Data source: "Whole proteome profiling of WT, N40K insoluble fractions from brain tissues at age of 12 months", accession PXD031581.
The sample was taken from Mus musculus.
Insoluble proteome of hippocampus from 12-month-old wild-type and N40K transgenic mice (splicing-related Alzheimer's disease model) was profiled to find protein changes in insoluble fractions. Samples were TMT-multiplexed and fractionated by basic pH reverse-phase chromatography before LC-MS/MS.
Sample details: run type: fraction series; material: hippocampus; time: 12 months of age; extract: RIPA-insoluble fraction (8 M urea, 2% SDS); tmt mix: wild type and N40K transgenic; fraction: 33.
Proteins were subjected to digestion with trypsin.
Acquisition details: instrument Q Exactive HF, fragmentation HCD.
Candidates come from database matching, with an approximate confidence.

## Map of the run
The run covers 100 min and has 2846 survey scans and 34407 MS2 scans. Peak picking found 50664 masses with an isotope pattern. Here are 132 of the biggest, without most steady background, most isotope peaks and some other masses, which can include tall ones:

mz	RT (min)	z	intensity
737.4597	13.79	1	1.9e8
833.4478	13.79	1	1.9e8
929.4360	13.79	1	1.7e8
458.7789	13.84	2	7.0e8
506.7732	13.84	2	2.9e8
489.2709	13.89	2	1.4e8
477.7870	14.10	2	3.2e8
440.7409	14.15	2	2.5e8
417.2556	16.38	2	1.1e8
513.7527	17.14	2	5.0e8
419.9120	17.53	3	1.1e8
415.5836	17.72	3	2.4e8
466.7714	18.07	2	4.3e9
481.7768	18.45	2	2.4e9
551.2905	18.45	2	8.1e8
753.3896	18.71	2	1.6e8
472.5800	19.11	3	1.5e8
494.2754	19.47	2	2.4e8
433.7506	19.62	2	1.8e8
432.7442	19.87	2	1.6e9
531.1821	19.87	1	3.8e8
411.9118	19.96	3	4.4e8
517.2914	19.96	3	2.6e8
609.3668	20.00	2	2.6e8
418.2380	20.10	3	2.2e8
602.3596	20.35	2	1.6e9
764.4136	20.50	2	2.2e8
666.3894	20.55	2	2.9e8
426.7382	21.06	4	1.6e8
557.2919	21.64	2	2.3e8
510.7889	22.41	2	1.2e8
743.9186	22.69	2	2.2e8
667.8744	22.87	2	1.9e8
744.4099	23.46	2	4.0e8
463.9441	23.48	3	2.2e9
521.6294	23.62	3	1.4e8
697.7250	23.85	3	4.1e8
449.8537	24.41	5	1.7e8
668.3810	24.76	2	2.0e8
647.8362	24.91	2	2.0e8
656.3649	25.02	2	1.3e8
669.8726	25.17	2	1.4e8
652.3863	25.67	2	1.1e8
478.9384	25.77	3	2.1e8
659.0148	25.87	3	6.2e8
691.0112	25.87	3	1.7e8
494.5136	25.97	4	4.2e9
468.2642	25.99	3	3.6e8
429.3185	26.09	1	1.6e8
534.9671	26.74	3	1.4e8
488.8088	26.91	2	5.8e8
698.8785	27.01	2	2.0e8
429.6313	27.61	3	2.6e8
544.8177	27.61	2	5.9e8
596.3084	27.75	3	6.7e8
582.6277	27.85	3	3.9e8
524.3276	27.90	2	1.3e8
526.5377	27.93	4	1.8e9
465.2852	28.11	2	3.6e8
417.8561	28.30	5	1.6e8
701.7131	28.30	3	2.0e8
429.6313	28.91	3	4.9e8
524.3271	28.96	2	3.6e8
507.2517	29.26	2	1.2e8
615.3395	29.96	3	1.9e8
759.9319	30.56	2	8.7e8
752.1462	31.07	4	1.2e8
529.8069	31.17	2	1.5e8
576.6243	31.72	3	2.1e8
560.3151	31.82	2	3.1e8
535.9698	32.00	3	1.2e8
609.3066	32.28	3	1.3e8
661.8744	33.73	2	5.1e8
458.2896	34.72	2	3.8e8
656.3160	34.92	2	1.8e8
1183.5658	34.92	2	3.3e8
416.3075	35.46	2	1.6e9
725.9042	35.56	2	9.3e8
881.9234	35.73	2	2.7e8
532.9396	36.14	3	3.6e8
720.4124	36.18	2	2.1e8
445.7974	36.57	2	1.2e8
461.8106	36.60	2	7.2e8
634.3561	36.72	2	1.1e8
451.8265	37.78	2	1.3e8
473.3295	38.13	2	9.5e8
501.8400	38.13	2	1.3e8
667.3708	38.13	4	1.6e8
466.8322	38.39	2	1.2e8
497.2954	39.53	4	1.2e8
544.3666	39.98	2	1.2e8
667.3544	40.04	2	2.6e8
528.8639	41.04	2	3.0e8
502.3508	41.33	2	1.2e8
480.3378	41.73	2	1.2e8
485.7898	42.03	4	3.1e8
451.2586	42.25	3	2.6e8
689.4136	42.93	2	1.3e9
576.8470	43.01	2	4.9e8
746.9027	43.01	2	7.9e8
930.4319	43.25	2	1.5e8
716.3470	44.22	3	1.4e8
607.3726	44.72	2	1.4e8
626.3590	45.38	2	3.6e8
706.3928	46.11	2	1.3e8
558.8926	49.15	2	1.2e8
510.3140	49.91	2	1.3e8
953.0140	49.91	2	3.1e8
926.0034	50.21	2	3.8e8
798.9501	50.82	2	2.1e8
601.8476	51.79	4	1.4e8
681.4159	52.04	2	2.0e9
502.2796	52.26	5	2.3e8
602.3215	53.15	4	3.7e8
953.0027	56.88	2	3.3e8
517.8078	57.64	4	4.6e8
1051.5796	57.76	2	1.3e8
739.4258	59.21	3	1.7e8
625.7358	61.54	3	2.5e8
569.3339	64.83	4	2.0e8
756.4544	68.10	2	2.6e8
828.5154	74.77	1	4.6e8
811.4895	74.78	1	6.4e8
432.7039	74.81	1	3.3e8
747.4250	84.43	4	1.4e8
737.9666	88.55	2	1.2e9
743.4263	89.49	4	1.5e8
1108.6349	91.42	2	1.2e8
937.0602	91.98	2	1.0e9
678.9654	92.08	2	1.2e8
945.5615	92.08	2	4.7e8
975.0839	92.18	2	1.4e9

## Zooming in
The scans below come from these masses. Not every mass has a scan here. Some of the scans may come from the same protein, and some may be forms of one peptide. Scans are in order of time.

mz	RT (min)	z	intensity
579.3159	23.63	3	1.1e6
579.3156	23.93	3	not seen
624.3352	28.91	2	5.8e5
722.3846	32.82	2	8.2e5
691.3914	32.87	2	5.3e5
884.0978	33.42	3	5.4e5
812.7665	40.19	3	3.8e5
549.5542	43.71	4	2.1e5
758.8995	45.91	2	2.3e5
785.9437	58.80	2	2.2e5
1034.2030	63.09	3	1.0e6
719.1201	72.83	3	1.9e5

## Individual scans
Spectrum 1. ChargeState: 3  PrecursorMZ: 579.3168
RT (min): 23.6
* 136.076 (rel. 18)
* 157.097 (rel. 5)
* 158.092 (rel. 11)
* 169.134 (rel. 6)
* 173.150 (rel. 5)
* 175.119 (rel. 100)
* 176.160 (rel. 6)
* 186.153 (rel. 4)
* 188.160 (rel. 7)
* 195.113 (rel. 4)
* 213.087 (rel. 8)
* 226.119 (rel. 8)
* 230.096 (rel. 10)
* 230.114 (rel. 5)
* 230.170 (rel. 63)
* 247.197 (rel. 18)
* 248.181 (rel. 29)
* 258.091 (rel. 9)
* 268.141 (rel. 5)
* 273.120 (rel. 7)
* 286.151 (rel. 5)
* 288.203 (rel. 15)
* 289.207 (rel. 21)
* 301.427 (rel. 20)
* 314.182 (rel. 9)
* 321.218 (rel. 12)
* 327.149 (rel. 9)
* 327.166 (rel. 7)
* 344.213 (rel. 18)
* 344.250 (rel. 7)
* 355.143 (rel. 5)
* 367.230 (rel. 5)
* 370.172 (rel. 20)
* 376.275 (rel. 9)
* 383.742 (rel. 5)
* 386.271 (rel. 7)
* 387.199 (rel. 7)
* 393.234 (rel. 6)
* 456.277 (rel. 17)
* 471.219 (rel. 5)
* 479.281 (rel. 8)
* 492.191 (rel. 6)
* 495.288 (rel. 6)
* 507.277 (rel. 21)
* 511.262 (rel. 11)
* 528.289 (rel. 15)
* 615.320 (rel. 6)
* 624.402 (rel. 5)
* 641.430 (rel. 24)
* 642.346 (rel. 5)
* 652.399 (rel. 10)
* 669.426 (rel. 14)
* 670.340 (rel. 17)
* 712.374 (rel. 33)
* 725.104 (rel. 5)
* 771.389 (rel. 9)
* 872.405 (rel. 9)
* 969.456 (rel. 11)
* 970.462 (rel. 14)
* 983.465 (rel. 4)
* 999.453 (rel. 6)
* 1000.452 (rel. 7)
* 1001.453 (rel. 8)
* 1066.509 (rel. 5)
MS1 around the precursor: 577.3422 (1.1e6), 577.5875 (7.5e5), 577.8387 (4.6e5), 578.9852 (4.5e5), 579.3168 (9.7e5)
What each peak is:
175.119,y1
528.289,y4
615.320,y5
712.374,y6
872.405,y7
969.456,y8
1066.509,y9
386.271,b1
669.426,b4
383.742,b5++
158.092,y1-NH3
286.151,y2-NH3
511.262,y4-NH3
456.277,b2-NH3
652.399,b4-NH3
641.430,a4
355.143,internal PPC(cam)
230.170,tag ion
970.462,y8 M+1
Best match: (tmt)-RSPVPPC(cam)PSPQQR picked at isotope +1
ID confidence: 99%
Lower-ranked matches: none close

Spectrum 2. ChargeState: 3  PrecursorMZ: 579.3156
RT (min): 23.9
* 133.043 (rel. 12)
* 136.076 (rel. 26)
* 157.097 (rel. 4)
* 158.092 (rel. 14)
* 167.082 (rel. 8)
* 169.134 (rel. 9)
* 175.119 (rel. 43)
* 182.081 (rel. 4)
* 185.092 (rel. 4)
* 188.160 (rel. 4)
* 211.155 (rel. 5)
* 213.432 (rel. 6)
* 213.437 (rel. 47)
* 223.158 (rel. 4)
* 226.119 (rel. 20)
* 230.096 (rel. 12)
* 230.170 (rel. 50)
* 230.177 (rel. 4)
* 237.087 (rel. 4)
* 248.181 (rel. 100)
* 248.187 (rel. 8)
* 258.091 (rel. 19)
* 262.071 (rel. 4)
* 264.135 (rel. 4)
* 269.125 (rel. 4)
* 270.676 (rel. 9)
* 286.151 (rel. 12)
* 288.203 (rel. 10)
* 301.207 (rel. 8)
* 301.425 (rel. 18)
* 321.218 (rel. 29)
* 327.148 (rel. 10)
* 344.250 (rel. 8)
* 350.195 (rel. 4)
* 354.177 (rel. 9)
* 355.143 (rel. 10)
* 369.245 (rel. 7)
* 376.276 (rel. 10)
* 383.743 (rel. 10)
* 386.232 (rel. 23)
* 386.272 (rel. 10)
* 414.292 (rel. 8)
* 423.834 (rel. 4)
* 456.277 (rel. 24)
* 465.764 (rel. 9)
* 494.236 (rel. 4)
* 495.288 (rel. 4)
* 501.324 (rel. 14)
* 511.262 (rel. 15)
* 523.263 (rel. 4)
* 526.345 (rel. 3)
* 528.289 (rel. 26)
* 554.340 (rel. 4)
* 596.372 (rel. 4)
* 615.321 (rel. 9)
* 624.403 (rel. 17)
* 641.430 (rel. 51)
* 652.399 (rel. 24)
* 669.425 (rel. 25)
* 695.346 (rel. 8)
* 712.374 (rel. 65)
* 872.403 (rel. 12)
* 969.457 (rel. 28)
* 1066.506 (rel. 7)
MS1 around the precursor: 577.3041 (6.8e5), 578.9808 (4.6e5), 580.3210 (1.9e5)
What each peak is:
175.119,y1
528.289,y4
615.321,y5
712.374,y6
872.403,y7
969.457,y8
1066.506,y9
386.272,b1
669.425,b4
383.743,b5++
158.092,y1-NH3
286.151,y2-NH3
511.262,y4-NH3
695.346,y6-NH3
456.277,b2-NH3
652.399,b4-NH3
641.430,a4
354.177,internal PQQ
355.143,internal PPC(cam)
133.043,immonium C(cam)
230.170,tag ion
Best match: (tmt)-RSPVPPC(cam)PSPQQR picked at isotope +1
ID confidence: 99%
Lower-ranked matches: none close

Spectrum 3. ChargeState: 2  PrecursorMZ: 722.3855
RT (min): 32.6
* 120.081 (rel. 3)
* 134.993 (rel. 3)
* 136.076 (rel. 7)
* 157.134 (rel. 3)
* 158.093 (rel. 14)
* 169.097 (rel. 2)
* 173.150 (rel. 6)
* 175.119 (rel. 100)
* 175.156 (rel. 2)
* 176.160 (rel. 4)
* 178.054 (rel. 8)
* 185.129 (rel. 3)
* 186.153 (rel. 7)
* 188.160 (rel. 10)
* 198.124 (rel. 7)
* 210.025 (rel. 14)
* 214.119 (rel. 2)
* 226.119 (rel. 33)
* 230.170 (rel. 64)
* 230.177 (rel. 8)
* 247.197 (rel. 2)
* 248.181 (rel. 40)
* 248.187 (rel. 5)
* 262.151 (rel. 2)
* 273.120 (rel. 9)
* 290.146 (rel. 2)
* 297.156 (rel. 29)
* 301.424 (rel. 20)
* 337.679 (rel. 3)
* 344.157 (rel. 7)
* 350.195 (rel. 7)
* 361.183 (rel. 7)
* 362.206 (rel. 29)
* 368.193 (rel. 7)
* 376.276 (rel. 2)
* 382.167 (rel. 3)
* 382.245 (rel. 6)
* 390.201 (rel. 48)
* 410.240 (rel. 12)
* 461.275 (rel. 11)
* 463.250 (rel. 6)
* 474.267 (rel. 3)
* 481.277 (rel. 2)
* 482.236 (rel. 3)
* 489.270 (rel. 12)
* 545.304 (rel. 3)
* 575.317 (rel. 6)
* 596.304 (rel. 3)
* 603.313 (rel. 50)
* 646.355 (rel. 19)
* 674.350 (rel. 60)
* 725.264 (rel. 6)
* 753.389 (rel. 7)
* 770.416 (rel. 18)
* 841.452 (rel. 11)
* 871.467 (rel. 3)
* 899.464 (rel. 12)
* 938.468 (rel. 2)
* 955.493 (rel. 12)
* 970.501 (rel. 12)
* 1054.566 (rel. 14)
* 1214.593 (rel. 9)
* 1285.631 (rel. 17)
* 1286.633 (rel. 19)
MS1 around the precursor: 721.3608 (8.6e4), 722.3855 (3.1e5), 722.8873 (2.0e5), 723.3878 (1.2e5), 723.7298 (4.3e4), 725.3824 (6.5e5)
What each peak is:
175.119,y1
290.146,y2
361.183,y3
474.267,y4
545.304,y5
770.416,y7
841.452,y8
955.493,y9
1054.566,y10
390.201,b1
489.270,b2
603.313,b3
674.350,b4
899.464,b6
970.501,b7
158.093,y1-NH3
273.120,y2-NH3
344.157,y3-NH3
938.468,y9-NH3
753.389,b5-H2O
362.206,a1
461.275,a2
575.317,a3
646.355,a4
871.467,a6
157.134,internal AI-CO
169.097,internal AP
185.129,internal AI
198.124,internal PQ-CO
214.119,internal VN
226.119,internal PQ
297.156,internal APQ
368.193,internal APQA
410.240,internal PQAI
481.277,internal PQAIA
596.304,internal PQAIAD
230.170,tag ion
Best match: (tmt)-C(cam)VNAPQAIADR
ID confidence: 99%
Lower-ranked matches: none close

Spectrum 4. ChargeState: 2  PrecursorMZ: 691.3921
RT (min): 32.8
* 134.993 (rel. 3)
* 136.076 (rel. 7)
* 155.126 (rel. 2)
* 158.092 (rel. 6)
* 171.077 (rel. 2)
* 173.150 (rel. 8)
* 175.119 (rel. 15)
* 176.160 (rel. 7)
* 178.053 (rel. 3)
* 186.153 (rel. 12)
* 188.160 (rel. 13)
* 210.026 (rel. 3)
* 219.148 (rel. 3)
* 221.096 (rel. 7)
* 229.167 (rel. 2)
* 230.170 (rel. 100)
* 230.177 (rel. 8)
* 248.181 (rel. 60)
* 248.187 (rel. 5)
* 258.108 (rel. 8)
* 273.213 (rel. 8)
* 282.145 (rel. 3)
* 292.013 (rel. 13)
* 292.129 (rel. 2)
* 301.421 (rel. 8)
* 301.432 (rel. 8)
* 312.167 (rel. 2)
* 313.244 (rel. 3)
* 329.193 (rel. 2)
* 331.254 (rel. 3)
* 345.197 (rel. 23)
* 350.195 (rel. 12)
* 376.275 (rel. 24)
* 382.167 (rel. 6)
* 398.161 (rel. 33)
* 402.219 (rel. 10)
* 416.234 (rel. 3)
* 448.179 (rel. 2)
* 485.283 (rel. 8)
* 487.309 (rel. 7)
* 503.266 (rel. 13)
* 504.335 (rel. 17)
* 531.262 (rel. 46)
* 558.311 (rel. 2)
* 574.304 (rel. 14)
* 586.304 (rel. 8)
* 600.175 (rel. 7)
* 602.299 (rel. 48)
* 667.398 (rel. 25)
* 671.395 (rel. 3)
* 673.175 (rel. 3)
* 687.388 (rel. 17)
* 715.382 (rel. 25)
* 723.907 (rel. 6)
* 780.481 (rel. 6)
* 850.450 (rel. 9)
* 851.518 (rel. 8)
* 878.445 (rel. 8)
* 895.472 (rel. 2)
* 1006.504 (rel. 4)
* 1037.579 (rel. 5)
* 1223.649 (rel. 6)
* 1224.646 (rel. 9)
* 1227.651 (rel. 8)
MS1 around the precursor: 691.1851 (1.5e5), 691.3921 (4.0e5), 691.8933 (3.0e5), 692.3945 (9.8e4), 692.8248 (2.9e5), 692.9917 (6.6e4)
What each peak is:
376.275,y1
504.335,y2
667.398,y3
780.481,y4
851.518,y5
1037.579,y7
345.197,b1
402.219,b2
531.262,b3
602.299,b4
715.382,b5
878.445,b6
1006.504,b7
487.309,y2-NH3
503.266,a3
574.304,a4
687.388,a5
850.450,a6
258.108,internal GEA
136.076,immonium Y
230.170,tag ion
Best match: (tmt)-DGEAIYQK(tmt)
ID confidence: 99%
Lower-ranked matches: none close

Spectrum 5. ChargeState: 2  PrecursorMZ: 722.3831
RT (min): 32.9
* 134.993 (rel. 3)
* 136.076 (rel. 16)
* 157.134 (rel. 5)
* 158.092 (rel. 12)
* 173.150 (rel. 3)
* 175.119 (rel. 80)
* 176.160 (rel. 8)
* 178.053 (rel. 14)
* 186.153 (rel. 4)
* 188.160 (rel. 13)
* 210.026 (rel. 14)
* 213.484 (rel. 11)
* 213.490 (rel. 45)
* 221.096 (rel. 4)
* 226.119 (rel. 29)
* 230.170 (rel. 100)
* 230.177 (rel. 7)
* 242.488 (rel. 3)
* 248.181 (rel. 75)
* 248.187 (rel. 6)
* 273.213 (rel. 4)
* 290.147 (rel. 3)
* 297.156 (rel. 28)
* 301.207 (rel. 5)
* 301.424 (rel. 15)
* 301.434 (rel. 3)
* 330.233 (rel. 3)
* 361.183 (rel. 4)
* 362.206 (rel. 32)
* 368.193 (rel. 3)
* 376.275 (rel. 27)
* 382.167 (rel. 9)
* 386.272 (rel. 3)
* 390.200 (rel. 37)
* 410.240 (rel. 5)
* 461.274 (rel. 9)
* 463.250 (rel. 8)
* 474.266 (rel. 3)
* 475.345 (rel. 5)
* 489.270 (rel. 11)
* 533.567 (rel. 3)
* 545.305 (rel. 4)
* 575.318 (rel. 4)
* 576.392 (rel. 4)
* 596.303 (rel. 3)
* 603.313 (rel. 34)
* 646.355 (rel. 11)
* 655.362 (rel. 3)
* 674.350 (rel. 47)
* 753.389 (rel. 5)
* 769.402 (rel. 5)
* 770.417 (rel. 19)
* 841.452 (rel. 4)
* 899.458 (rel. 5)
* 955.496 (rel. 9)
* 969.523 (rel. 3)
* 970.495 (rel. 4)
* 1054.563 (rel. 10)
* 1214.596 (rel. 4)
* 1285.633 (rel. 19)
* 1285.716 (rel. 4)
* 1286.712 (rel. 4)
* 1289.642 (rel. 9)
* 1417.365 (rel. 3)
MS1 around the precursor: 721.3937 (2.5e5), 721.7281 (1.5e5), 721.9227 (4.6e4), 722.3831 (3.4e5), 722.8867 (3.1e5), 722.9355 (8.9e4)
The same precursor as scan 3 and at about the same time. The peaks in common include scan 3's y2, y3, y4, y5, y7, y8, y9 and y10.
What each peak is:
175.119,y1
290.147,y2
361.183,y3
474.266,y4
545.305,y5
770.417,y7
841.452,y8
955.496,y9
1054.563,y10
390.200,b1
489.270,b2
603.313,b3
674.350,b4
899.458,b6
970.495,b7
158.092,y1-NH3
753.389,b5-H2O
362.206,a1
461.274,a2
575.318,a3
646.355,a4
297.156,internal APQ
368.193,internal APQA
410.240,internal PQAI
596.303,internal PQAIAD
230.170,tag ion
Best match: (tmt)-C(cam)VNAPQAIADR
ID confidence: 99%
Lower-ranked matches: none close

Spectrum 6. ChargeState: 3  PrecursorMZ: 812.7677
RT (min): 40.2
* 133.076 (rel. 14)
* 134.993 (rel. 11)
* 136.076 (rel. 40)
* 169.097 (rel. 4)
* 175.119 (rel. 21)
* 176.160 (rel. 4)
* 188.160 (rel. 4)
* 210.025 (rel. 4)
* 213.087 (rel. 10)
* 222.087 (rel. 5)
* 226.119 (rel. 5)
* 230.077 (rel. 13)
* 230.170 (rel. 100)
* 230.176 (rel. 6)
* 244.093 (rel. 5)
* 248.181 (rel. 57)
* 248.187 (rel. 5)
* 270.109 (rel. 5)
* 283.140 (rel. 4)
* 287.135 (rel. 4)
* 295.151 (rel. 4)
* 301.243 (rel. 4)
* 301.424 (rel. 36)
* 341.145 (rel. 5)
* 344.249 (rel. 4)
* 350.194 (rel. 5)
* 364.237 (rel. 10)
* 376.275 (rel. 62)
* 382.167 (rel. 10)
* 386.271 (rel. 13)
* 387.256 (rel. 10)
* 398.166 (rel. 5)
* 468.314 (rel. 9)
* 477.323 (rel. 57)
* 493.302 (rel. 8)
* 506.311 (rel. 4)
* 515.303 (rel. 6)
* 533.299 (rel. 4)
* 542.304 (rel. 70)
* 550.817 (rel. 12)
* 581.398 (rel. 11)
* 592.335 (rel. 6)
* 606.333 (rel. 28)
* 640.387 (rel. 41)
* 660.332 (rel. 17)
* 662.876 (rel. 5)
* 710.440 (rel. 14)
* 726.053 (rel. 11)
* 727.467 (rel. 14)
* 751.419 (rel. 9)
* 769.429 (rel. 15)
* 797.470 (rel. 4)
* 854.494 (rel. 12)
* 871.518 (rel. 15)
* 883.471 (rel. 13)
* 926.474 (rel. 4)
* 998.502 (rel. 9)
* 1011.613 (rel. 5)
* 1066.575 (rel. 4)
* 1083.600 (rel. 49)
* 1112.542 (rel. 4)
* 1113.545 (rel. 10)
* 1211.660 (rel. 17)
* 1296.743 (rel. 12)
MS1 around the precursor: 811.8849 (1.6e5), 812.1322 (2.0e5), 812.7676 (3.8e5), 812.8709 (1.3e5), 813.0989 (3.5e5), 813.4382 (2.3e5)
What each peak is:
376.275,y1
477.323,y2
640.387,y3
769.429,y4
883.471,y5
998.502,y6
1112.542,y7
386.271,b1
727.467,b4
364.237,b4++
871.518,b6
1083.600,b8
542.304,b8++
1211.660,b9
606.333,b9++
662.876,b10++
751.419,y4-H2O
468.314,b2-NH3
581.398,b3-NH3
710.440,b4-NH3
797.470,b5-NH3
854.494,b6-NH3
1066.575,b8-NH3
533.299,b8-H2O++
213.087,internal PD
230.077,internal ND
244.093,internal DQ
270.109,internal GPD
341.145,internal PDQ
398.166,internal GPDQ
136.076,immonium Y
230.170,tag ion
Best match: (tmt)-RVIESGPDQLNDNEYTK(tmt)
ID confidence: 99%
Lower-ranked matches: none close

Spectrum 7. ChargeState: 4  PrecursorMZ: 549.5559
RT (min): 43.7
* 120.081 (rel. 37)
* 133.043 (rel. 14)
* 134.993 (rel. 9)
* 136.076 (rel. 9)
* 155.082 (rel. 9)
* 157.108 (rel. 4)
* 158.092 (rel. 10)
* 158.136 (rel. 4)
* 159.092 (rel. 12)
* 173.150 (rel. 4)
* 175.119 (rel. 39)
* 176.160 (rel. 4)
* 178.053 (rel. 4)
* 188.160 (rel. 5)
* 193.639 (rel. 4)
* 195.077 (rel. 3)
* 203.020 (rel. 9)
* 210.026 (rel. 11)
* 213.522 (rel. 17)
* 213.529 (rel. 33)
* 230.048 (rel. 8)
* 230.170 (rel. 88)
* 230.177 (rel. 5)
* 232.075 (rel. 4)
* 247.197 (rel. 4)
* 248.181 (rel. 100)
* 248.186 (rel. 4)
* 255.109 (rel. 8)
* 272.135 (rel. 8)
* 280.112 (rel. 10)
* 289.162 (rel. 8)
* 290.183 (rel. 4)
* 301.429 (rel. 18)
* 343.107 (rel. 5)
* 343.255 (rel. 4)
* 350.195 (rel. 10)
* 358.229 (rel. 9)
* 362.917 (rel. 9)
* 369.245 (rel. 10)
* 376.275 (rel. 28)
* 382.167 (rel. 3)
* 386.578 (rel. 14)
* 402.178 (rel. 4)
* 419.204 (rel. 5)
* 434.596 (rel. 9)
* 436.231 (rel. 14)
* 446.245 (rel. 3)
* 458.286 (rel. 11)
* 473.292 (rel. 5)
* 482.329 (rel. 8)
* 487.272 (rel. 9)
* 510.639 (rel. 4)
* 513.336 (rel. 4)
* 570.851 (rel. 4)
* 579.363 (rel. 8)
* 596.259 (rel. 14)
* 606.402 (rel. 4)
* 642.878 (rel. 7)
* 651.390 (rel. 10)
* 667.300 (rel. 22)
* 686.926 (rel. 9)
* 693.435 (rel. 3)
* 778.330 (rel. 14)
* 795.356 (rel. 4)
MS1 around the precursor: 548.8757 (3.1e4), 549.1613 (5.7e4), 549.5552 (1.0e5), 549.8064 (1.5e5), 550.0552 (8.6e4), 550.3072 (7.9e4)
What each peak is:
175.119,y1
289.162,y2
436.231,y3
596.259,y4
667.300,y5
795.356,y6
193.639,b1++
579.363,b5++
386.578,b5+++
651.390,b7++
434.596,b7+++
157.108,y1-H2O
158.092,y1-NH3
272.135,y2-NH3
419.204,y3-NH3
778.330,y6-NH3
482.329,b2-NH3
513.336,b4-NH3++
570.851,b5-NH3++
642.878,b7-NH3++
120.081,immonium F
133.043,immonium C(cam)
159.092,immonium W
230.170,tag ion
Best match: (tmt)-RLWK(tmt)DSGVQAC(cam)FNR
ID confidence: 99%
Lower-ranked matches: none close

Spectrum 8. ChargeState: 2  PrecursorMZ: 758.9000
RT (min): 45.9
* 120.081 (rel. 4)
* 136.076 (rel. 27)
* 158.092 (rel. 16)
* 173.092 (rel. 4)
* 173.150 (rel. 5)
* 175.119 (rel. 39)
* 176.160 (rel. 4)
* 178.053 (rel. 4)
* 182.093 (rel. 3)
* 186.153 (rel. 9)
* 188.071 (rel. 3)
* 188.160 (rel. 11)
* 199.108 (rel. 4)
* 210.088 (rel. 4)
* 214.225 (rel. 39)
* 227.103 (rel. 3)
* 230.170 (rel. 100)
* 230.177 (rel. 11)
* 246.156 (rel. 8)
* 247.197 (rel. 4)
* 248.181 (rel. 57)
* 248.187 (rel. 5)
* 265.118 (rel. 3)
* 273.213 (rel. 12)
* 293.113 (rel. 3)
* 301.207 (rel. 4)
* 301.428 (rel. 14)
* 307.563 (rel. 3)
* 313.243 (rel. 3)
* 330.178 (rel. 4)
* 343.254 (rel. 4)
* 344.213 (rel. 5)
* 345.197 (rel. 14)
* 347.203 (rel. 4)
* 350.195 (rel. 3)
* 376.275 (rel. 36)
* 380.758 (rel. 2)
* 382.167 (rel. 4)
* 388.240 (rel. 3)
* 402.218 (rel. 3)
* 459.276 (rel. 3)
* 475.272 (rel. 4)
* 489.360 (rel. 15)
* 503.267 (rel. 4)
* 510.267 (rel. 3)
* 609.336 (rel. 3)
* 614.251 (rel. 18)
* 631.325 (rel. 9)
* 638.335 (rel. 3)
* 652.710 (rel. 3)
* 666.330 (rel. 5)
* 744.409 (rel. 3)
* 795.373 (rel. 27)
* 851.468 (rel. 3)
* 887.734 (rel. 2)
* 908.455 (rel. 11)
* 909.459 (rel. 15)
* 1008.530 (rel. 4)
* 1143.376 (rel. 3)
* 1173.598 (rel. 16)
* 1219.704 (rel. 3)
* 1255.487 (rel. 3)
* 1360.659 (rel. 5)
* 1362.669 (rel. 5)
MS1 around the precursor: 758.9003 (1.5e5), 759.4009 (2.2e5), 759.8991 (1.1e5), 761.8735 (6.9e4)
What each peak is:
175.119,y1
246.156,y2
347.203,y3
510.267,y4
609.336,y5
851.468,y7
345.197,b1
402.218,b2
503.267,b3
666.330,b4
795.373,b5
908.455,b6
158.092,y1-NH3
330.178,y3-NH3
475.272,a3
638.335,a4
136.076,immonium Y
230.170,tag ion
Best match: (tmt)-N(deam)GTYELVYTAR
ID confidence: 50%
Lower-ranked matches: none close

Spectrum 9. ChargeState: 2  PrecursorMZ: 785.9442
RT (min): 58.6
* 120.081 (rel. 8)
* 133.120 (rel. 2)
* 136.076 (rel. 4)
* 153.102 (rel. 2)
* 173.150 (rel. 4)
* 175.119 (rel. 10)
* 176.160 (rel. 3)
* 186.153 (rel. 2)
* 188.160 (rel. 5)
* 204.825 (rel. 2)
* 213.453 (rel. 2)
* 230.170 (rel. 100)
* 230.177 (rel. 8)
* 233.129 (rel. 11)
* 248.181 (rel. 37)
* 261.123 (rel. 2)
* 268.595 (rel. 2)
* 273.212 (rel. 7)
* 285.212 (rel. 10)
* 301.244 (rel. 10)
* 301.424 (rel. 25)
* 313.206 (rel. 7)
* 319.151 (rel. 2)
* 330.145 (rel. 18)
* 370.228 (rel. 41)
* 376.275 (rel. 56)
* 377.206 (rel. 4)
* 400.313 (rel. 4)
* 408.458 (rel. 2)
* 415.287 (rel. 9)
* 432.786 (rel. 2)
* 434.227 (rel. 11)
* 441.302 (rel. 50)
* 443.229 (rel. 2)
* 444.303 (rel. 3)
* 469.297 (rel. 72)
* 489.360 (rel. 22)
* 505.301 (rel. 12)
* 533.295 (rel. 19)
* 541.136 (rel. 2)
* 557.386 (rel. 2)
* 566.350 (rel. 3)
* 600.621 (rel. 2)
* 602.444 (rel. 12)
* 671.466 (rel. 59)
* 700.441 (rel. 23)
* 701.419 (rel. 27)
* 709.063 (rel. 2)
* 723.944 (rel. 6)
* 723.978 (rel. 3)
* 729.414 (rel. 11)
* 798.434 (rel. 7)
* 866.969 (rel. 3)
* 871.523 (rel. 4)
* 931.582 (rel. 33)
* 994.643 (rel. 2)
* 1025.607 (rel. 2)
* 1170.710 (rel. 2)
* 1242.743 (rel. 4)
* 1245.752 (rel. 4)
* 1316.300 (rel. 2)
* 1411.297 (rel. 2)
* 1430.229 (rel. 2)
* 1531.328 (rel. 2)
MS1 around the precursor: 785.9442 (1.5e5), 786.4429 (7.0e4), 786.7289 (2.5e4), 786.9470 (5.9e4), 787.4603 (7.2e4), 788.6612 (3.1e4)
What each peak is: nothing assigned
Best match: not identified

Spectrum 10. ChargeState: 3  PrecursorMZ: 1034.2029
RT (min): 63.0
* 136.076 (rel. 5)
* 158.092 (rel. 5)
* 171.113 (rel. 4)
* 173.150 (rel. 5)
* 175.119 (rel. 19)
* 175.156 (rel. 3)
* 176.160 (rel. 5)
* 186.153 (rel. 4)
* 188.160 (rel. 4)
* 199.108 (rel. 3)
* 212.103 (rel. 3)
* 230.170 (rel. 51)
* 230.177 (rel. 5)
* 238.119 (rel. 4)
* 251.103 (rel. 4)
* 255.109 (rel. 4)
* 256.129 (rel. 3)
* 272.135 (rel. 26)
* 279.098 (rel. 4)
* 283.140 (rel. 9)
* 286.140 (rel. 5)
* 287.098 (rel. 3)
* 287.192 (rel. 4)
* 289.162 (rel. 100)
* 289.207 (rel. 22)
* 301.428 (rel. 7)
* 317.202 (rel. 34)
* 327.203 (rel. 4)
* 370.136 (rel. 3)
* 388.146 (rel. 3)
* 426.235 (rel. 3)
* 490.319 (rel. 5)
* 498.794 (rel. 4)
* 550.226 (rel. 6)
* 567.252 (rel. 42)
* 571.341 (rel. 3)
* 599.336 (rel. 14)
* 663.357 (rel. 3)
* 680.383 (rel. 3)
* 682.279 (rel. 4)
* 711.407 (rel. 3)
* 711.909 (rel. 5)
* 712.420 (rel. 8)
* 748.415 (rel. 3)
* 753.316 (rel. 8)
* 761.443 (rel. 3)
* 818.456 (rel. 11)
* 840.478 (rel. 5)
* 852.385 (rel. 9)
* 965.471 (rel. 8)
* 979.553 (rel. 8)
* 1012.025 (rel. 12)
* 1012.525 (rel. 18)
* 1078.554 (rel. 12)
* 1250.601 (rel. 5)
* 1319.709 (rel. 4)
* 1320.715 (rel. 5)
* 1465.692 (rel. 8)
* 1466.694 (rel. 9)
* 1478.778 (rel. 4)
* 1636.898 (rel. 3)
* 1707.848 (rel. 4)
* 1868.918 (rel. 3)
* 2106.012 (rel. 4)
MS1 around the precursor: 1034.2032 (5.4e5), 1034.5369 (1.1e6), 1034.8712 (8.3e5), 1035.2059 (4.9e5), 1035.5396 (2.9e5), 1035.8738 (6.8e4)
What each peak is:
175.119,y1
289.162,y2
567.252,y4
682.279,y5
753.316,y6
852.385,y7
965.471,y8
1078.554,y9
1250.601,y11
1465.692,y13
317.202,b1
599.336,b4
712.420,b5
840.478,b6
498.794,b7++
711.407,b12++
818.456,b14++
1012.025,b18++
158.092,y1-NH3
272.135,y2-NH3
550.226,y4-NH3
979.553,b7-NH3
289.207,a1
571.341,a4
171.113,internal VA
199.108,internal PT
238.119,internal PTG-H2O
251.103,internal DY-CO
256.129,internal PTG
279.098,internal DY
283.140,internal PGQ
286.140,internal AVD
287.098,internal NGD
327.203,internal GVAV
388.146,internal DTNG
426.235,internal PTGVA
680.383,internal PGQLQR
136.076,immonium Y
230.170,tag ion
711.909,b12++ M+1
1012.525,b18++ M+1
1466.694,y13 M+1
Best match: (tmt)-SPGQLQRPTGVAVDTNGDIIVADYDNR
ID confidence: 99%
Lower-ranked matches: none close

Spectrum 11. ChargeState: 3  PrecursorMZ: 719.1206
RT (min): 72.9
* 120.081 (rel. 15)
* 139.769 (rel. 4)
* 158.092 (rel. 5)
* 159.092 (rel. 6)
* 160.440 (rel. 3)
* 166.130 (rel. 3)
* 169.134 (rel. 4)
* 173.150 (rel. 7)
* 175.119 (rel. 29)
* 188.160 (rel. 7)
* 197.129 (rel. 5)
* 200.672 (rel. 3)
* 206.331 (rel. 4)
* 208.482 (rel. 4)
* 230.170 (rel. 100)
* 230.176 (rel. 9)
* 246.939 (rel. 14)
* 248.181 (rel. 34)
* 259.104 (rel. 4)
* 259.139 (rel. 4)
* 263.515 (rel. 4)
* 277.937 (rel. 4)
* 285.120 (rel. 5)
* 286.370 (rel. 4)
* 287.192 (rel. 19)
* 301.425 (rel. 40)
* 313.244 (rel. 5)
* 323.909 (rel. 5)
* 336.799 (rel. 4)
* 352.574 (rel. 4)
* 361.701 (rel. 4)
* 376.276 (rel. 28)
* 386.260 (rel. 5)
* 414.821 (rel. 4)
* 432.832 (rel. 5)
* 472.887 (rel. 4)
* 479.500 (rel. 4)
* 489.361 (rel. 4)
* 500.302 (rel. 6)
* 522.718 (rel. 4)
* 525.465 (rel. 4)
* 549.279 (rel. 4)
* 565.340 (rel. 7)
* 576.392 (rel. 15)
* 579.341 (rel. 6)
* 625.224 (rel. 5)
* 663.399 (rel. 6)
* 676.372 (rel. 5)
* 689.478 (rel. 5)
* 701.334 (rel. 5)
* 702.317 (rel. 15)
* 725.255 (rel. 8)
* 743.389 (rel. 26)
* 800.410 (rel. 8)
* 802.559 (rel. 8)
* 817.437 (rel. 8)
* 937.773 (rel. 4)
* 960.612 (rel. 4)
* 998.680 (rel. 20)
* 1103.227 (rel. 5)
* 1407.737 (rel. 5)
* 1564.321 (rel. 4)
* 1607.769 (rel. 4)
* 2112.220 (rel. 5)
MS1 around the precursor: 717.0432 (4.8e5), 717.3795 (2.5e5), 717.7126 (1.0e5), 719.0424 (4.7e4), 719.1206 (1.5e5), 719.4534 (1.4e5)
What each peak is:
376.276,y1
489.361,y2
576.392,y3
689.478,y4
802.559,y5
998.680,y7
287.192,b1
386.260,b2
500.302,b3
743.389,b5
800.410,b6
579.341,b7++
230.170,tag ion
Best match: (tmt)-GVNQDGK(tmt)PVLLSLK(tmt)
ID confidence: 99%
Lower-ranked matches: none close

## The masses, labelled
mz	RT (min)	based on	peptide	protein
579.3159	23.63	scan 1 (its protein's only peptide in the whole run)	(tmt)-RSPVPPC(cam)PSPQQR picked at isotope +1	Tbkbp1 (rests on one peptide)
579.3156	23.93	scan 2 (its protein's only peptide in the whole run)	(tmt)-RSPVPPC(cam)PSPQQR picked at isotope +1	Tbkbp1 (rests on one peptide)
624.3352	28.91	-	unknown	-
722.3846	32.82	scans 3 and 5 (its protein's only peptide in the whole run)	(tmt)-C(cam)VNAPQAIADR	Trpm3 (rests on one peptide)
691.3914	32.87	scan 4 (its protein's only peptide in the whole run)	(tmt)-DGEAIYQK(tmt)	Dok5 (rests on one peptide)
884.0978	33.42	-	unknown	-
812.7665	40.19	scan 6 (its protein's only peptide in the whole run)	(tmt)-RVIESGPDQLNDNEYTK(tmt)	Pdp1 (rests on one peptide)
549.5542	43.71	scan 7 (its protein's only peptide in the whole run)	(tmt)-RLWK(tmt)DSGVQAC(cam)FNR	Gnai1 (rests on one peptide)
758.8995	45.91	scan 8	(tmt)-N(deam)GTYELVYTAR (uncertain)	Trim3, if the peptide is right
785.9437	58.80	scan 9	unknown	-
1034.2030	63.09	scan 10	(tmt)-SPGQLQRPTGVAVDTNGDIIVADYDNR	Trim3
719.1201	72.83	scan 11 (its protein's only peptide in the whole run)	(tmt)-GVNQDGK(tmt)PVLLSLK(tmt)	Fam135b (rests on one peptide)